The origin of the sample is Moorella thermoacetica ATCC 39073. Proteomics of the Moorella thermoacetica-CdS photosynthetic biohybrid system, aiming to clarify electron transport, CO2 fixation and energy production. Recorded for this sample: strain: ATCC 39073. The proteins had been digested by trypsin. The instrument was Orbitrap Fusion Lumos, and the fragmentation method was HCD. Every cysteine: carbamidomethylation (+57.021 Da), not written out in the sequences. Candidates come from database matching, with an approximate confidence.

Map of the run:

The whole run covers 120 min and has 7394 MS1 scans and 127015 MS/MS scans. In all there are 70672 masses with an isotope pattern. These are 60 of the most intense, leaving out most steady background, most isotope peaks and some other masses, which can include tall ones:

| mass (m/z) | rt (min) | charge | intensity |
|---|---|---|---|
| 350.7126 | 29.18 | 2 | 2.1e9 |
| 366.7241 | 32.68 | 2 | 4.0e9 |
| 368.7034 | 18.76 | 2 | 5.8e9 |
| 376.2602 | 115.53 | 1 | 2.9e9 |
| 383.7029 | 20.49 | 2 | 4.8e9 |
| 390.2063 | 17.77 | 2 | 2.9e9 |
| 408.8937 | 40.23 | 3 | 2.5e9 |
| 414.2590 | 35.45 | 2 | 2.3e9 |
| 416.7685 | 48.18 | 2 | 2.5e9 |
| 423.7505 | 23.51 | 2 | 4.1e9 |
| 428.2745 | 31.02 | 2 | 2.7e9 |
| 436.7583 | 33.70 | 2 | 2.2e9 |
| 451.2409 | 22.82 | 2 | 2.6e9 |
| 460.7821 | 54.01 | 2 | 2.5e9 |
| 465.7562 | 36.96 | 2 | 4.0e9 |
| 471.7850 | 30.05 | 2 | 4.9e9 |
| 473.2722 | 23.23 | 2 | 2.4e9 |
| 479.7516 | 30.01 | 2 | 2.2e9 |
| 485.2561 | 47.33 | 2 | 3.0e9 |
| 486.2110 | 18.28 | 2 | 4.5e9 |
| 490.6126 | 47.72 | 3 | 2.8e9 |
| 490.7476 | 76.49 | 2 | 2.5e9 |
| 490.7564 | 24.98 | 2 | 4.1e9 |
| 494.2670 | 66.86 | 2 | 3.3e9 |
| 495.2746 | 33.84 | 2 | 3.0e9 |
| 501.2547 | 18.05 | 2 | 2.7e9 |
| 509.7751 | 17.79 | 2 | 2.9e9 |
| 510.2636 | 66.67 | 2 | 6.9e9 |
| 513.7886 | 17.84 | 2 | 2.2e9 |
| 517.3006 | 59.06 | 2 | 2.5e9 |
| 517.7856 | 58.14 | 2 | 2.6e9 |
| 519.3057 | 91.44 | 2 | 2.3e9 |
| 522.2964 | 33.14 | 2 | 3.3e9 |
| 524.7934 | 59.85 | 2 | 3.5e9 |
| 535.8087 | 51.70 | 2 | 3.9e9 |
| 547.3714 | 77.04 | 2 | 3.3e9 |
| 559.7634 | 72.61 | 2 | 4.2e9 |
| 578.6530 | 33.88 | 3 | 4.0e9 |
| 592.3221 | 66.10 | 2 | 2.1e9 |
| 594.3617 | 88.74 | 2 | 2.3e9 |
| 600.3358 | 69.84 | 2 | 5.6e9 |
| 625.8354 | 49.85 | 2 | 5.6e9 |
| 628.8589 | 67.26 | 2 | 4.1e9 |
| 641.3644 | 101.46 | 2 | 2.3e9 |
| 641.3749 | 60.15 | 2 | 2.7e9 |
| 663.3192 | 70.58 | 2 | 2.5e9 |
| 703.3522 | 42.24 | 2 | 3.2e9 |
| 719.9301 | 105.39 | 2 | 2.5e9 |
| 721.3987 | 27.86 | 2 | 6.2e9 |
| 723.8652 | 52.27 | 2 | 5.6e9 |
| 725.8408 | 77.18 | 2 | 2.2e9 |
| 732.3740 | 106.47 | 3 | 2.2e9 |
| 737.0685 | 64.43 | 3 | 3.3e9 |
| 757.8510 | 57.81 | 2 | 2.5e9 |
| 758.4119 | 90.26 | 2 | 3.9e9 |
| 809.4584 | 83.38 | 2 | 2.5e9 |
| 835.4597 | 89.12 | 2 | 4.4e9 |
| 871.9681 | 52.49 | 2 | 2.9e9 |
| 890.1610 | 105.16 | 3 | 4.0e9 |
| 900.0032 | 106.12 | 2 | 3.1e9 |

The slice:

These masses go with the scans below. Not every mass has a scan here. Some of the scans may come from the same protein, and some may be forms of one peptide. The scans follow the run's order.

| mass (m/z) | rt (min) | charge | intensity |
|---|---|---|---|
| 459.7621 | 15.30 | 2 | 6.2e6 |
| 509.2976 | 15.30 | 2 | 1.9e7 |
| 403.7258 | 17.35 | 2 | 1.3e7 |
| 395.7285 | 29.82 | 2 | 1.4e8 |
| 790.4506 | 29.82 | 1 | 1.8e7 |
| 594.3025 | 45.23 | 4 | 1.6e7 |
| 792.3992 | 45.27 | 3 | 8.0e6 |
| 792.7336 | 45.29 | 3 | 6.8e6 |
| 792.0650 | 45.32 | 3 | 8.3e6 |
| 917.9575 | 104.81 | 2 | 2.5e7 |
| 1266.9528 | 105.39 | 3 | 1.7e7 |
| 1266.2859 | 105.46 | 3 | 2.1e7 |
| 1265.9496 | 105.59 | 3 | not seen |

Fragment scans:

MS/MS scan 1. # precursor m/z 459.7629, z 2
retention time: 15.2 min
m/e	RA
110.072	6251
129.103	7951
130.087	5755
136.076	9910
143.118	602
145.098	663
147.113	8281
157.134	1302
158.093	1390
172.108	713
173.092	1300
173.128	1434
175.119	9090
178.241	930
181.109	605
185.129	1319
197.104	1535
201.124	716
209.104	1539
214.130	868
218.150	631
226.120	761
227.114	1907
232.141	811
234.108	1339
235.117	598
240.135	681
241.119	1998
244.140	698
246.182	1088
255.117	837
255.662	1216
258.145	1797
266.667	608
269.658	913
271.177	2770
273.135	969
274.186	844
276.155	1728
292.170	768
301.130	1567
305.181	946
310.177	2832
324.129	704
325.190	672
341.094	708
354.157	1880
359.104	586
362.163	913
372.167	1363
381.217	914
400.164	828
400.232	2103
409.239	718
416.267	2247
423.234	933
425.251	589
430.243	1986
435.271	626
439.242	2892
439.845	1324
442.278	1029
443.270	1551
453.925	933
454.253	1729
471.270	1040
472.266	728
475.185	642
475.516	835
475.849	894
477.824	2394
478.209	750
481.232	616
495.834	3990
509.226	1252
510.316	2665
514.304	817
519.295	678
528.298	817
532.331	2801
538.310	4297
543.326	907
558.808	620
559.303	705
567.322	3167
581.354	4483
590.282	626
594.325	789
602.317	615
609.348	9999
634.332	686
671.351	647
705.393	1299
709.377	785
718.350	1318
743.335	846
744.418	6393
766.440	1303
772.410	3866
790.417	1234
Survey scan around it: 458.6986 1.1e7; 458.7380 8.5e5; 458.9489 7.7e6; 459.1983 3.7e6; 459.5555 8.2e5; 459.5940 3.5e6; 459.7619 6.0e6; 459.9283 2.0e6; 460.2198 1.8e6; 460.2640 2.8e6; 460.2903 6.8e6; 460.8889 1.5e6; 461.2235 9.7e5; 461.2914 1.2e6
Peptide matches:
1. GRPQVAYK (probable, 95%)
What each peak is:
* 129.10 = y1-H2O
* 130.09 = y1-NH3
* 136.08 = imm. Y
* 147.11 = y1
* 197.10 = b2-NH3
* 214.13 = b2
* 269.66 = b5++
* 305.18 = b6++
* 310.18 = y2
* 325.19 = internal PQV
* 381.22 = y3
* 439.24 = b4
* 510.32 = a5
* 538.31 = b5
* 581.35 = a6
* 609.35 = b6
* 705.39 = y6
* 744.42 = a7
* 772.41 = b7

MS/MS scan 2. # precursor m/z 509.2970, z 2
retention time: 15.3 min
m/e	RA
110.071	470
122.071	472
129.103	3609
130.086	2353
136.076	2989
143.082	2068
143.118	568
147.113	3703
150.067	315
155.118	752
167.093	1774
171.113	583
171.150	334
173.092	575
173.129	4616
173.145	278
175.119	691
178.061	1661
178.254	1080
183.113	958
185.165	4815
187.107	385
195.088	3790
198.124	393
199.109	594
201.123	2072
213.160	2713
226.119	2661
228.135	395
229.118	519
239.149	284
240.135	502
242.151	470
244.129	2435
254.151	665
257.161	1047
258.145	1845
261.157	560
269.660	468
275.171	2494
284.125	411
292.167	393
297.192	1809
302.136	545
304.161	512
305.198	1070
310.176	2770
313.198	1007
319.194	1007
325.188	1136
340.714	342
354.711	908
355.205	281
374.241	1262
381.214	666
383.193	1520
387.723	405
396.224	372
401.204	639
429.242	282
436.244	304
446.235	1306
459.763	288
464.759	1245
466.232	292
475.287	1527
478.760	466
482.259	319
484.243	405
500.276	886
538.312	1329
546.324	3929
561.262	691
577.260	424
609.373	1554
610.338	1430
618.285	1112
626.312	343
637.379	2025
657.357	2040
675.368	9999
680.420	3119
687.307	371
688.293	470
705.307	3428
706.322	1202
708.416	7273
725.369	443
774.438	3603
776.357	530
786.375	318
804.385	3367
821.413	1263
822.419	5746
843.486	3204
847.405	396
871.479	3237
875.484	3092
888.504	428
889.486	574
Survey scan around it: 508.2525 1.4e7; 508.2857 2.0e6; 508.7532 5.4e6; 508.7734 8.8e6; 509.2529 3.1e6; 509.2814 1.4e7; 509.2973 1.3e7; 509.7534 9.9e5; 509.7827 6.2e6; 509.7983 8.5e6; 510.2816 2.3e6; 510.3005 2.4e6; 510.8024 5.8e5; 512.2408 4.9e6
Relative to scan 1, the neutral mass is about 99.07 Da heavier. The two peak together, so the shorter may have broken off the longer in the ion source. Recurring here: that scan's y1, y2 and y3. Moved by the same mass, divided by the ion's charge: that scan's b2 to 313.20 (b3 here), b4 to 538.31 (b5 here), b5 to 637.38 (b6 here), b5++ to 319.19 (b6++ here), b6 to 708.42 (b7 here).
Peptide matches:
1. VGRPQVAYK (confident, 99%)
What each peak is:
* 129.10 = a2
* 130.09 = y1-NH3
* 136.08 = imm. Y
* 147.11 = y1
* 269.66 = b5++
* 292.17 = y2-H2O
* 310.18 = y2
* 313.20 = b3
* 319.19 = b6++
* 325.19 = internal PQV
* 354.71 = b7++
* 381.21 = y3
* 396.22 = internal PQVA
* 436.24 = b8++
* 459.76 = y8++
* 538.31 = b5
* 637.38 = b6
* 680.42 = a7
* 708.42 = b7
* 843.49 = a8
* 871.48 = b8
Further peaks fit a co-eluting peptide: AATVEATVQK [z=2] - b2 143.08, b3 244.13, y2 275.17, y3 374.24, y4 475.29, y5 546.32, y6 675.37, y7 774.44, y8 875.48

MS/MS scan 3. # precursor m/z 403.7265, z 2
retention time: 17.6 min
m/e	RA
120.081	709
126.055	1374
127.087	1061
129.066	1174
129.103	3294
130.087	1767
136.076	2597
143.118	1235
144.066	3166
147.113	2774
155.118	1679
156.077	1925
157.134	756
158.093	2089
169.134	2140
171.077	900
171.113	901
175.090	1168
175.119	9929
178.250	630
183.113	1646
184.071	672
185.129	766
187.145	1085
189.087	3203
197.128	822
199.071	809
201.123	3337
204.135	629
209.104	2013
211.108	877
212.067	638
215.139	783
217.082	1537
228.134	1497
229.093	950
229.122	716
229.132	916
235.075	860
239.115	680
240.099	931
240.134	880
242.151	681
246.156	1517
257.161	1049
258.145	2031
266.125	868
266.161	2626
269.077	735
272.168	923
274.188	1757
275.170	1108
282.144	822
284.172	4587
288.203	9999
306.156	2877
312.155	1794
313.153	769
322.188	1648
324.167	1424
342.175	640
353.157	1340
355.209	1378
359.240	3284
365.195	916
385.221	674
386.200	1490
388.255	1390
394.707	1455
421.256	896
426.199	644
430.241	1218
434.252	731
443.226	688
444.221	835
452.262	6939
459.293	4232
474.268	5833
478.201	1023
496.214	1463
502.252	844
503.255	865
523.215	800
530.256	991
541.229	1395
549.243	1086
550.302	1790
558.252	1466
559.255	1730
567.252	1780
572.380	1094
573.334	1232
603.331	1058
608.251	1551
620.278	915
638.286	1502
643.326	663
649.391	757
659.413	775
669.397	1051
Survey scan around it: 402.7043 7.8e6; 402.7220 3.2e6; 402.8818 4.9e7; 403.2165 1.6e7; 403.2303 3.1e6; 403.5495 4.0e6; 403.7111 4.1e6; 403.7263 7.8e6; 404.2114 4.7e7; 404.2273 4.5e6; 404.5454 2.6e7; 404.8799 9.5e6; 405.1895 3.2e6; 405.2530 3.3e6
Peptide matches:
1. M(+15.99)SIALQK (probable, 90%)
What each peak is:
* 129.10 = y1-H2O
* 130.09 = y1-NH3
* 147.11 = y1
* 171.08 = b2-CH4SO
* 235.08 = b2
* 257.16 = y2-H2O
* 258.15 = y2-NH3
* 275.17 = y2
* 388.26 = y3
* 459.29 = y4
* 572.38 = y5
* 659.41 = y6
Further peaks fit a co-eluting peptide: AGHTEAAVDLAR [z=3] - b2 129.07, y1 175.12, y2 246.16, b3 266.13, y3 359.24, y4 474.27, b5 496.21, b6 567.25, y5 573.33, b7 638.29

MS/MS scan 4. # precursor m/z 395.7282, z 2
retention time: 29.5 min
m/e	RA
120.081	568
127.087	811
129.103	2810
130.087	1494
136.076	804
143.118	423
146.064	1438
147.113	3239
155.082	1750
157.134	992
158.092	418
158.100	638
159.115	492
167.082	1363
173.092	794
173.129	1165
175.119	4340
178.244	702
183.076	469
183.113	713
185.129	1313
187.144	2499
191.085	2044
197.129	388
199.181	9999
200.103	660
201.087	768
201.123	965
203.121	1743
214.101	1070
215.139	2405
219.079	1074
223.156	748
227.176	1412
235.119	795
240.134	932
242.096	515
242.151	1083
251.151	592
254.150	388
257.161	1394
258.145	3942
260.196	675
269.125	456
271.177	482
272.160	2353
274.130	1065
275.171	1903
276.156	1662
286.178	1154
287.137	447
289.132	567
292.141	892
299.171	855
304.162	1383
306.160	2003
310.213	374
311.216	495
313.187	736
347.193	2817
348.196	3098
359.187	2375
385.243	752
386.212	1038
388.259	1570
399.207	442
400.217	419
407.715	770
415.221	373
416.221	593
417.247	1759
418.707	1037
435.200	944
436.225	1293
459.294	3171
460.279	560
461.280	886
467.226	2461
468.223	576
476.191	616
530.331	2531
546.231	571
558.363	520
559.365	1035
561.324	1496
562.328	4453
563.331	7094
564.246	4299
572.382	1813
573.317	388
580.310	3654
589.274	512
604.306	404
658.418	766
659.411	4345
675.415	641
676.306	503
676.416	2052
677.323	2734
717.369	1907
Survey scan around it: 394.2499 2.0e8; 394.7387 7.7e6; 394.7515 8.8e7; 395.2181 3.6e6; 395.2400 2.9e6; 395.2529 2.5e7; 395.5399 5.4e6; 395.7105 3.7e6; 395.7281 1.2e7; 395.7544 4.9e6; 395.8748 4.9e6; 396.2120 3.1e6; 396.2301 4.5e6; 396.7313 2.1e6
Relative to scan 3, the neutral mass is about 16.00 Da lighter. The peaks in common include that scan's y1, y2, y3, y4, y5 and y6. Shifted by that mass: that scan's b2 to 219.08.
Peptide matches:
1. MSIALQK (confident, 99%)
What each peak is:
* 129.10 = y1-H2O
* 130.09 = y1-NH3
* 147.11 = y1
* 191.09 = a2
* 219.08 = b2
* 257.16 = y2-H2O
* 258.15 = y2-NH3
* 275.17 = y2
* 388.26 = y3
* 459.29 = y4
* 572.38 = y5
* 659.41 = y6

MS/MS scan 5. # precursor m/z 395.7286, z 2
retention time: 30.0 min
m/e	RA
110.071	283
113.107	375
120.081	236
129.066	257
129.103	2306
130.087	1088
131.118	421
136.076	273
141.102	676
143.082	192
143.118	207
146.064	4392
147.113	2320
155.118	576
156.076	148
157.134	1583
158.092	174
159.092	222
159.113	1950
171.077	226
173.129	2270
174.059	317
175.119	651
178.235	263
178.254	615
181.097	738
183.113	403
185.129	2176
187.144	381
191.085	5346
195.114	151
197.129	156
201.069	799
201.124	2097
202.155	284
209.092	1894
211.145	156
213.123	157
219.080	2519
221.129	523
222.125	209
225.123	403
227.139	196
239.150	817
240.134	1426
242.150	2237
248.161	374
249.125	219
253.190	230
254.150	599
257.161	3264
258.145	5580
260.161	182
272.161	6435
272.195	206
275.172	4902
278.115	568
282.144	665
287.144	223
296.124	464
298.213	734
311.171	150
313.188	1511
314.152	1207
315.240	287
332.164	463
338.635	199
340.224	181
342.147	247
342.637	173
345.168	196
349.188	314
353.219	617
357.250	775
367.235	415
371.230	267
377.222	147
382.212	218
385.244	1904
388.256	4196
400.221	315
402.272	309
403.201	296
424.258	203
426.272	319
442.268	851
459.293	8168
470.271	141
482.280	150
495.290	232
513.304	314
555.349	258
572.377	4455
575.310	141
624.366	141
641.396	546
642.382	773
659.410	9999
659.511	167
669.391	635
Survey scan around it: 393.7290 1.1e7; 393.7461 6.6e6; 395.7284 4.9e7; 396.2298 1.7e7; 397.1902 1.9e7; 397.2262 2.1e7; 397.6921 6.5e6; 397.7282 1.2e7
The same precursor as scan 4 and at about the same time. Recurring here: that scan's b2, y1, y2, y3, y4, y5 and y6.
Peptide matches:
1. MSIALQK (confident, 99%)
What each peak is:
* 129.10 = y1-H2O
* 130.09 = y1-NH3
* 147.11 = y1
* 157.13 = internal IA-CO
* 173.13 = internal SI-CO
* 183.11 = internal SI-H2O
* 185.13 = internal IA
* 191.09 = a2
* 201.07 = b2-H2O
* 201.12 = internal SI
* 219.08 = b2
* 242.15 = internal LQ
* 254.15 = internal SIA-H2O
* 257.16 = y2-H2O
* 258.15 = y2-NH3
* 272.16 = internal SIA
* 275.17 = y2
* 298.21 = internal IAL
* 313.19 = internal ALQ
* 314.15 = b3-H2O
* 332.16 = b3
* 371.23 = y3-NH3
* 385.24 = internal SIAL
* 388.26 = y3
* 403.20 = b4
* 426.27 = internal IALQ
* 442.27 = y4-NH3
* 459.29 = y4
* 555.35 = y5-NH3
* 572.38 = y5
* 641.40 = y6-H2O
* 642.38 = y6-NH3
* 659.41 = y6

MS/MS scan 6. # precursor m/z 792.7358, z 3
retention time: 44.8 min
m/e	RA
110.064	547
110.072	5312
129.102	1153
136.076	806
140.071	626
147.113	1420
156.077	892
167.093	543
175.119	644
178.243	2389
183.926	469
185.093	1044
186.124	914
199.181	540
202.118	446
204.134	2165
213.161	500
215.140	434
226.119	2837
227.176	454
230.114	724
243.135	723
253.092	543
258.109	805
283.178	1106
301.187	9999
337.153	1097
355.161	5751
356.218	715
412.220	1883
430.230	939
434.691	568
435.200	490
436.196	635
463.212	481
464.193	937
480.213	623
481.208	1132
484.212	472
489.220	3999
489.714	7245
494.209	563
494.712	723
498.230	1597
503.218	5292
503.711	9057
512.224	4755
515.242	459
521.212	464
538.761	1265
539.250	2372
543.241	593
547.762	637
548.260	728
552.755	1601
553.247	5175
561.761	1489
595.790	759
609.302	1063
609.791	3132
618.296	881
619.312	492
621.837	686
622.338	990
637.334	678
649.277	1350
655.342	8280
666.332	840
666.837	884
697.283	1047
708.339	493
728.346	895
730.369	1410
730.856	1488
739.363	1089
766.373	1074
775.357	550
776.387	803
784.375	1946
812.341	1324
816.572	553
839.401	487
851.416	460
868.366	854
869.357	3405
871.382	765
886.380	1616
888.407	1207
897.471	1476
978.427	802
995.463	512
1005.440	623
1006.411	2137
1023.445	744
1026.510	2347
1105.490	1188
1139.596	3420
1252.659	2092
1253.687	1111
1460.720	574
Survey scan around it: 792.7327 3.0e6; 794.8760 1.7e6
Peptide matches:
1. QTGGHGQYGHVIIEIEPQEPGK as its M+2 isotope (confident, 99%)
What each peak is:
* 110.07 = imm. H
* 129.10 = y1-H2O
* 136.08 = imm. Y
* 147.11 = y1
* 186.12 = y2-H2O
* 199.18 = internal II-CO
* 202.12 = a2
* 204.13 = y2
* 213.16 = internal VI
* 215.14 = internal IE-CO
* 226.12 = internal PQ
* 227.18 = internal II
* 230.11 = b2
* 243.14 = internal IE
* 258.11 = internal QE
* 283.18 = y3-H2O
* 301.19 = y3
* 337.15 = internal EPQ-H2O
* 355.16 = internal EPQ
* 356.22 = internal IIE
* 412.22 = y4-H2O
* 430.23 = y4
* 434.69 = b9-H2O++
* 464.19 = b5-NH3
* 503.22 = b10-H2O++
* 503.71 = b10-NH3++
* 512.22 = b10++
* 521.21 = b6-NH3
* 552.76 = b11-H2O++
* 553.25 = b11-NH3++
* 561.76 = b11++
* 609.79 = b12-NH3++
* 618.30 = b12++
* 637.33 = y6-H2O
* 655.34 = y6
* 666.33 = b13-NH3++
* 666.84 = b13-NH3++ iso1
* 730.86 = b14-NH3++
* 739.36 = b14++
* 766.37 = y7-H2O
* 812.34 = b8-NH3
* 851.42 = b16-H2O++
* 868.37 = b9-H2O
* 869.36 = b9-NH3
* 886.38 = b9
* 897.47 = y8
* 1006.41 = b10-NH3
* 1023.45 = b10
* 1026.51 = y9
* 1105.49 = b11-NH3
* 1139.60 = y10

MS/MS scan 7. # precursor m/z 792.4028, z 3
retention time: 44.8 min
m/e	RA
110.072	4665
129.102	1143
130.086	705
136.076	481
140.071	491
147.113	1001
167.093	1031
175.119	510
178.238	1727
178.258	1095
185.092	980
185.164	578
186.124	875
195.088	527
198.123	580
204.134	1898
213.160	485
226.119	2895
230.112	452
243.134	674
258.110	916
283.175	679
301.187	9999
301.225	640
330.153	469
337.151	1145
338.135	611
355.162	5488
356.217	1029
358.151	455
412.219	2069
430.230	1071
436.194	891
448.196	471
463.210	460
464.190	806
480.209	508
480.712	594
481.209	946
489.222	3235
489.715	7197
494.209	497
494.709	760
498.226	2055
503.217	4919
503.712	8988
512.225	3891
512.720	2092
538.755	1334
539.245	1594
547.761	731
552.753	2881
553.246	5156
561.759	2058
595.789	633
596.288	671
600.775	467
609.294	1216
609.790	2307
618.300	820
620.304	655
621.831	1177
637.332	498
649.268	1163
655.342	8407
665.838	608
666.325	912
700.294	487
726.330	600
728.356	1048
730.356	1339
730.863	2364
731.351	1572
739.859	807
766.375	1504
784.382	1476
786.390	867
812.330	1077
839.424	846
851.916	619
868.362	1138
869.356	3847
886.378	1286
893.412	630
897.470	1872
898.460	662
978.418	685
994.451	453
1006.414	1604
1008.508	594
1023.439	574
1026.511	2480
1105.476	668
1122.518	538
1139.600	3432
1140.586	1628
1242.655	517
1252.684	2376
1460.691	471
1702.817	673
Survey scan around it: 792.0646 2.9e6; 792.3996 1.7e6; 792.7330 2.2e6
Peptide matches:
1. QTGGHGQYGHVIIEIEPQEPGK as its M+1 isotope (confident, 99%)
What each peak is:
* 110.07 = imm. H
* 129.10 = y1-H2O
* 130.09 = y1-NH3
* 136.08 = imm. Y
* 147.11 = y1
* 167.09 = internal GH-CO
* 185.16 = internal VI-CO
* 186.12 = y2-H2O
* 195.09 = internal GH
* 198.12 = internal PQ-CO
* 204.13 = y2
* 213.16 = internal VI
* 226.12 = internal PQ
* 230.11 = b2
* 243.13 = internal IE
* 258.11 = internal QE
* 283.18 = y3-H2O
* 301.19 = y3
* 337.15 = internal EPQ-H2O
* 355.16 = internal EPQ
* 356.22 = internal IIE
* 358.15 = internal YGH
* 412.22 = y4-H2O
* 430.23 = y4
* 463.21 = b5-H2O
* 464.19 = b5-NH3
* 481.21 = b5
* 503.22 = b10-H2O++
* 503.71 = b10-NH3++
* 512.23 = b10++
* 552.75 = b11-H2O++
* 553.25 = b11-NH3++
* 561.76 = b11++
* 609.29 = b12-H2O++
* 609.79 = b12-NH3++
* 618.30 = b12++
* 637.33 = y6-H2O
* 649.27 = b7-NH3
* 655.34 = y6
* 665.84 = b13-H2O++
* 666.33 = b13-NH3++
* 730.36 = b14-H2O++
* 730.86 = b14-H2O++ iso1
* 766.38 = y7-H2O
* 784.38 = y7
* 786.39 = parent-NH3+++
* 812.33 = b8-NH3
* 851.92 = b16-NH3++
* 868.36 = b9-H2O
* 869.36 = b9-NH3
* 886.38 = b9
* 897.47 = y8
* 1006.41 = b10-NH3
* 1008.51 = y9-H2O
* 1023.44 = b10
* 1026.51 = y9
* 1105.48 = b11-NH3
* 1122.52 = b11
* 1139.60 = y10
* 1252.68 = y11
* 1460.69 = b14-NH3
* 1702.82 = b16-NH3

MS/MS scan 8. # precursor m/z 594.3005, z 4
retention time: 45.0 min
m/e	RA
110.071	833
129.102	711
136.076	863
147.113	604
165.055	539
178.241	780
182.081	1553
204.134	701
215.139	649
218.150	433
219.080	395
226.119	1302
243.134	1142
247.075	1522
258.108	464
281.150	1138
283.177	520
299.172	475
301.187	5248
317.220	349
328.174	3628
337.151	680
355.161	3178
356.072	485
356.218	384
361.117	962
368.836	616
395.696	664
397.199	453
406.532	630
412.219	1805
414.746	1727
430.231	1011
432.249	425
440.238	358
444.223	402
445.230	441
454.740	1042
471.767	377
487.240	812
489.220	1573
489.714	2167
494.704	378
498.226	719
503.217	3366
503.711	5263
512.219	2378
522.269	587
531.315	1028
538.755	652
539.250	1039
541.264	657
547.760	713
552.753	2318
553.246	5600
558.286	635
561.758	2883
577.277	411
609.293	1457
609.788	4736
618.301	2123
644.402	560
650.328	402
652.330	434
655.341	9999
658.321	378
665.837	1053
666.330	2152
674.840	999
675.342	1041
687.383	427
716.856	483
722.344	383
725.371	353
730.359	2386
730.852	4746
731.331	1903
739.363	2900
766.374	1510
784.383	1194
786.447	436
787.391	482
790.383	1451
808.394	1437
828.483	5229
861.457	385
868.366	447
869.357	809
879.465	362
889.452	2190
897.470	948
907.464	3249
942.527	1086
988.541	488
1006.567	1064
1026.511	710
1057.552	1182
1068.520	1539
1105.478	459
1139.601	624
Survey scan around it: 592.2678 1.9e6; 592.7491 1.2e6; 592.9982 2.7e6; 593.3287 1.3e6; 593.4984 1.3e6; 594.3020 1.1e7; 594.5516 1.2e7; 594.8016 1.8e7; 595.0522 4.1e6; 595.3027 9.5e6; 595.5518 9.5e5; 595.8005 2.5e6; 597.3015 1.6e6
Peptide matches:
1. QTGGHGQYGHVIIEIEPQEPGK (confident, 99%)
What each peak is:
* 110.07 = imm. H
* 129.10 = y1-H2O
* 136.08 = imm. Y
* 147.11 = y1
* 204.13 = y2
* 215.14 = internal IE-CO
* 226.12 = internal PQ
* 243.13 = internal IE
* 258.11 = internal QE
* 283.18 = y3-H2O
* 301.19 = y3
* 328.17 = y6++
* 337.15 = internal EPQ-H2O
* 355.16 = internal EPQ
* 356.22 = internal IIE
* 412.22 = y4-H2O
* 430.23 = y4
* 503.22 = b10-H2O++
* 503.71 = b10-NH3++
* 512.22 = b10++
* 541.26 = y5-NH3
* 552.75 = b11-H2O++
* 553.25 = b11-NH3++
* 558.29 = y5
* 561.76 = b11++
* 609.29 = b12-H2O++
* 609.79 = b12-NH3++
* 618.30 = b12++
* 655.34 = y6
* 665.84 = b13-H2O++
* 666.33 = b13-NH3++
* 674.84 = b13++
* 675.34 = b13++ iso1
* 730.36 = b14-H2O++
* 730.85 = b14-NH3++
* 739.36 = b14++
* 766.37 = y7-H2O
* 784.38 = y7
* 787.39 = b15-NH3++
* 868.37 = b9-H2O
* 869.36 = b9-NH3
* 879.47 = y8-H2O
* 897.47 = y8
* 1026.51 = y9
* 1105.48 = b11-NH3
* 1139.60 = y10

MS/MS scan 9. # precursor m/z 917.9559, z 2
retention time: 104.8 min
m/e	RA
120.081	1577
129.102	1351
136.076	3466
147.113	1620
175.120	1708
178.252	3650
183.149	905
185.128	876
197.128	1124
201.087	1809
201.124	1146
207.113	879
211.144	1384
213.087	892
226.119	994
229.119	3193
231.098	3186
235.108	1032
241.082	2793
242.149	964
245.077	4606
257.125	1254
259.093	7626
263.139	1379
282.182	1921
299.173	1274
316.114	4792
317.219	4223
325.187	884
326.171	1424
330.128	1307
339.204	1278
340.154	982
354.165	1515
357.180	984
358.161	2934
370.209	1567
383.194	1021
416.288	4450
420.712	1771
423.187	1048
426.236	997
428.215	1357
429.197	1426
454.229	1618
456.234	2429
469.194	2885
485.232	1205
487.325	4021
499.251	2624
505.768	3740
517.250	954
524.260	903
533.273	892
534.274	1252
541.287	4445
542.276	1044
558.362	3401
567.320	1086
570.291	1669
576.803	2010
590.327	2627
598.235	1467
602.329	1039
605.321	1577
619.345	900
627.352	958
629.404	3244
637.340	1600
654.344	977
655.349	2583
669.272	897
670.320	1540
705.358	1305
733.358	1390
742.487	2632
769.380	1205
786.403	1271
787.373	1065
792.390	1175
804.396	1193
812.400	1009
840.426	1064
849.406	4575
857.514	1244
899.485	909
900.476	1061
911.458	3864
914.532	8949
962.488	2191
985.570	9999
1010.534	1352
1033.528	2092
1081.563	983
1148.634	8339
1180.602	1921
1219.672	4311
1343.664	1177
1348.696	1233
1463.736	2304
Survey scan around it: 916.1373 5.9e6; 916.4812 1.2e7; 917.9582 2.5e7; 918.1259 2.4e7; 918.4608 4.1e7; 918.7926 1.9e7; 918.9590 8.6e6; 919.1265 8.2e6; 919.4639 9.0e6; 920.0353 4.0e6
Peptide matches:
1. EEIDEAYAGDIAAAVGLK (confident, 99%)
What each peak is:
* 129.10 = y1-H2O
* 136.08 = imm. Y
* 147.11 = y1
* 231.10 = a2
* 241.08 = b2-H2O
* 242.15 = internal AAV
* 259.09 = b2
* 299.17 = internal AAVG
* 316.11 = internal DEA
* 317.22 = y3
* 340.15 = internal EID-H2O
* 354.17 = b3-H2O
* 357.18 = internal AGDI
* 358.16 = internal EID
* 416.29 = y4
* 429.20 = internal IDEA
* 469.19 = b4-H2O
* 487.33 = y5
* 558.36 = y6
* 598.24 = b5-H2O
* 629.40 = y7
* 669.27 = b6-H2O
* 742.49 = y8
* 857.51 = y9
* 914.53 = y10
* 985.57 = y11
* 1148.63 = y12
* 1219.67 = y13
* 1463.74 = y15

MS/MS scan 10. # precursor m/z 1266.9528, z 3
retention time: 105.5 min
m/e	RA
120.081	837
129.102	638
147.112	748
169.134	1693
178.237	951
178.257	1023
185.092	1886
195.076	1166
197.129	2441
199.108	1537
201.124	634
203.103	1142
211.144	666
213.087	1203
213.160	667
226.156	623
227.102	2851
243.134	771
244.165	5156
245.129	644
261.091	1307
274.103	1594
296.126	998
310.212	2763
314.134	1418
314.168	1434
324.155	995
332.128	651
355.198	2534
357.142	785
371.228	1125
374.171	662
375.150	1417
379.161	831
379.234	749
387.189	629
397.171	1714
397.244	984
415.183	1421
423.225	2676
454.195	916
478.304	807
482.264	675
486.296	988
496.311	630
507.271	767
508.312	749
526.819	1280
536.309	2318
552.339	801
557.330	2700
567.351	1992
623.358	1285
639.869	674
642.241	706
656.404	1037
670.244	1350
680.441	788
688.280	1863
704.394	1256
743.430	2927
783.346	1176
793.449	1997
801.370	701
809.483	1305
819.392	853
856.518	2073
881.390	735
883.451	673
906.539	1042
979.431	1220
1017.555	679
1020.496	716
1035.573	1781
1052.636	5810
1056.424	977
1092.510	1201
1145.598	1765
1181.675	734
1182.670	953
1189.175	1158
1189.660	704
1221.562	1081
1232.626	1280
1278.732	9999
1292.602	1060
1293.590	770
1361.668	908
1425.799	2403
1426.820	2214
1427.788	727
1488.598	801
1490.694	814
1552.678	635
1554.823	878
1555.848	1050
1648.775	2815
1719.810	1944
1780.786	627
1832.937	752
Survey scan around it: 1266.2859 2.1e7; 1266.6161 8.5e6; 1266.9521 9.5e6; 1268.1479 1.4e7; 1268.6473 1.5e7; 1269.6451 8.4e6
Peptide matches:
1. ETTTGDTLCDEQHPIVLEAMEFPEPVISVAIEPK as its M+3 isotope (probable, 90%)
What each peak is:
* 120.08 = imm. F
* 129.10 = y1-H2O
* 147.11 = y1
* 203.10 = a2
* 213.09 = b2-H2O
* 226.16 = y2-H2O
* 244.17 = y2
* 274.10 = internal TGD
* 310.21 = internal PIV
* 314.13 = b3-H2O
* 324.16 = internal PEP
* 332.13 = internal EAM
* 355.20 = y3-H2O
* 371.23 = internal ISVA
* 374.17 = internal EFP
* 375.15 = internal TTGD
* 387.19 = internal GDTL
* 397.24 = internal PVIS
* 415.18 = b4-H2O
* 423.23 = internal PEPV
* 478.30 = y9++
* 486.30 = y4
* 496.31 = internal PVISV
* 526.82 = y10++
* 536.31 = internal PEPVI
* 552.34 = internal PIVLE
* 557.33 = y5
* 567.35 = internal PVISVA
* 639.87 = y12++
* 656.40 = y6
* 688.28 = b7-H2O
* 704.39 = y13-H2O++
* 743.43 = y7
* 801.37 = b8-H2O
* 856.52 = y8
* 1052.64 = y10
* 1181.68 = y11
* 1182.67 = y11 iso1
* 1278.73 = y12
* 1425.80 = y13
* 1488.60 = b13
* 1554.82 = y14
* 1780.79 = b16-NH3

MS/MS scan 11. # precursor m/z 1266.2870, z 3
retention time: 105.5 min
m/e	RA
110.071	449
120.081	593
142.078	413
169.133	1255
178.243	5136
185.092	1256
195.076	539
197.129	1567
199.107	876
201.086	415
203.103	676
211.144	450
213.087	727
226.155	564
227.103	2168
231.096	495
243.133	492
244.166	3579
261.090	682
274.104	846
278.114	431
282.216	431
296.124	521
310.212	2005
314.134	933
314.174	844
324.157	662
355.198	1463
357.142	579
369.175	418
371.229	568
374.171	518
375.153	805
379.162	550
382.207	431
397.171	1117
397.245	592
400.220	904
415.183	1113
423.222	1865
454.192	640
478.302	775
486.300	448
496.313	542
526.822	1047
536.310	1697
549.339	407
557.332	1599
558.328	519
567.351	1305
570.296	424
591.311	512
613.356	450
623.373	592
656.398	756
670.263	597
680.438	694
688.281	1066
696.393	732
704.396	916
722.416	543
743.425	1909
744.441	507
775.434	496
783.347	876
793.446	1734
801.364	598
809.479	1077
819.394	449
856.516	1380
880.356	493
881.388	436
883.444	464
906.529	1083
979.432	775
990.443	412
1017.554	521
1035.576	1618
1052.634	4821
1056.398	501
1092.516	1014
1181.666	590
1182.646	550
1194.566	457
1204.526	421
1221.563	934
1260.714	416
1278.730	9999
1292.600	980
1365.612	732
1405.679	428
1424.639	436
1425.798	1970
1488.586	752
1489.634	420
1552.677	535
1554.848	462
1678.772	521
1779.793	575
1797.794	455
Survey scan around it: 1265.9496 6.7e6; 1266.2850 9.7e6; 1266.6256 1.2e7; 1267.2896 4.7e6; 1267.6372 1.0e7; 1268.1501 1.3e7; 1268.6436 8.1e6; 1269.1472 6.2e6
Peptide matches:
1. ETTTGDTLCDEQHPIVLEAMEFPEPVISVAIEPK as its M+1 isotope (probable, 90%)
What each peak is:
* 110.07 = imm. H
* 120.08 = imm. F
* 169.13 = internal PV-CO
* 197.13 = internal PV
* 199.11 = internal PE-CO
* 201.09 = internal EA
* 203.10 = a2
* 211.14 = internal PI
* 213.09 = b2-H2O
* 226.16 = y2-H2O
* 227.10 = internal PE
* 231.10 = b2
* 243.13 = internal LE
* 244.17 = y2
* 261.09 = internal ME
* 274.10 = internal TGD
* 310.21 = internal PIV
* 314.13 = b3-H2O
* 314.17 = internal LEA
* 324.16 = internal PEP
* 355.20 = y3-H2O
* 371.23 = internal ISVA
* 374.17 = internal EFP
* 375.15 = internal TTGD
* 397.25 = internal PVIS
* 415.18 = b4-H2O
* 423.22 = internal PEPV
* 478.30 = y9++
* 486.30 = y4
* 496.31 = internal PVISV
* 526.82 = y10++
* 536.31 = internal PEPVI
* 557.33 = y5
* 567.35 = internal PVISVA
* 623.37 = internal PIVLEA
* 656.40 = y6
* 688.28 = b7-H2O
* 704.40 = y13-H2O++
* 743.43 = y7
* 801.36 = b8-H2O
* 856.52 = y8
* 1052.63 = y10
* 1181.67 = y11
* 1260.71 = y12-H2O
* 1278.73 = y12
* 1425.80 = y13
* 1488.59 = b13
* 1554.85 = y14
* 1779.79 = b16-H2O
* 1797.79 = b16

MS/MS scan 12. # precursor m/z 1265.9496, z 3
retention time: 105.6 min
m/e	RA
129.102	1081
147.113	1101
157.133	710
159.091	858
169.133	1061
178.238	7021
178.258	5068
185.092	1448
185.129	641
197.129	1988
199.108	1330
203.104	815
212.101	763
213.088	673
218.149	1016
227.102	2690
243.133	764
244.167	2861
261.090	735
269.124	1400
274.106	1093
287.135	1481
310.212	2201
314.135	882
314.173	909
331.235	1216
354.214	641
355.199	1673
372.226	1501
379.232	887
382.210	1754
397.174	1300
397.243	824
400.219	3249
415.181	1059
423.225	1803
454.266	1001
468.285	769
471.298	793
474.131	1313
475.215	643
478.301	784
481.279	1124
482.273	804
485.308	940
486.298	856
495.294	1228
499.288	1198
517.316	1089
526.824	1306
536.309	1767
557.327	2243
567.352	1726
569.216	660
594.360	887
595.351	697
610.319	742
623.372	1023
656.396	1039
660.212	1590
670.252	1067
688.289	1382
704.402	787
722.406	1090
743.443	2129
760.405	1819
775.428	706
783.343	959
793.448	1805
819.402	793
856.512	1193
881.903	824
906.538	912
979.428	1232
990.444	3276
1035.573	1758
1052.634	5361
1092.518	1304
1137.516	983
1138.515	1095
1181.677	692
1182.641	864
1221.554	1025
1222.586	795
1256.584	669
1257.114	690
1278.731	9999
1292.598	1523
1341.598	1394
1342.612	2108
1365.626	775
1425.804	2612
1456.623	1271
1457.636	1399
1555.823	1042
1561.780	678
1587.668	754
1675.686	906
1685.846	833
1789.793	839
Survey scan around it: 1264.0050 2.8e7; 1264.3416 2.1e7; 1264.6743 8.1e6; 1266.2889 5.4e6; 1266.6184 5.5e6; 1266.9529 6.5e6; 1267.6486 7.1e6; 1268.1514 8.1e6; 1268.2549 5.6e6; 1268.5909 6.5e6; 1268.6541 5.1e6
Peptide matches:
1. ETTTGDTLCDEQHPIVLEAMEFPEPVISVAIEPK (probable, 90%)
What each peak is:
* 129.10 = y1-H2O
* 147.11 = y1
* 203.10 = a2
* 213.09 = b2-H2O
* 244.17 = y2
* 274.11 = internal TGD
* 310.21 = internal PIV
* 314.14 = b3-H2O
* 314.17 = internal LEA
* 355.20 = y3-H2O
* 397.24 = internal PVIS
* 415.18 = b4-H2O
* 423.23 = internal PEPV
* 468.29 = y4-H2O
* 478.30 = y9++
* 486.30 = y4
* 526.82 = y10++
* 536.31 = internal PEPVI
* 557.33 = y5
* 567.35 = internal PVISVA
* 656.40 = y6
* 688.29 = b7-H2O
* 704.40 = y13-H2O++
* 743.44 = y7
* 856.51 = y8
* 1052.63 = y10
* 1181.68 = y11
* 1278.73 = y12
* 1425.80 = y13

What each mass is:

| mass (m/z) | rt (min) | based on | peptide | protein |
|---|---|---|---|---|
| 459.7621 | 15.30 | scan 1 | GRPQVAYK | fusA |
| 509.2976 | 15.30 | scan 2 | VGRPQVAYK | fusA |
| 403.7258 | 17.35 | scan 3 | M(+15.99)SIALQK | fusA |
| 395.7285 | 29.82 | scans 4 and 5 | MSIALQK | fusA |
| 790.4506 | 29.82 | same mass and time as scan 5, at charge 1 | MSIALQK | fusA |
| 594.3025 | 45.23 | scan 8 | QTGGHGQYGHVIIEIEPQEPGK | fusA |
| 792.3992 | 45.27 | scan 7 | QTGGHGQYGHVIIEIEPQEPGK as its M+1 isotope | fusA |
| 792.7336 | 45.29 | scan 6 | QTGGHGQYGHVIIEIEPQEPGK as its M+2 isotope | fusA |
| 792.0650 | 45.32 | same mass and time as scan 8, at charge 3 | QTGGHGQYGHVIIEIEPQEPGK | fusA |
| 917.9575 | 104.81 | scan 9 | EEIDEAYAGDIAAAVGLK | fusA |
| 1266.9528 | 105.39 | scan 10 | ETTTGDTLCDEQHPIVLEAMEFPEPVISVAIEPK as its M+3 isotope | fusA |
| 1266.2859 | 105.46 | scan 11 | ETTTGDTLCDEQHPIVLEAMEFPEPVISVAIEPK as its M+1 isotope | fusA |
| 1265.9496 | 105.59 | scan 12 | ETTTGDTLCDEQHPIVLEAMEFPEPVISVAIEPK | fusA |

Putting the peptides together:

- Scans 1, 2, 3, 4, 5, 6, 7, 8, 9, 10, 11 and 12: 6 peptides of Elongation factor G (fusA, Q2RFP4). These scans cover residues 363-414, 422-428, 474-482 and 498-519 of its 692 residues.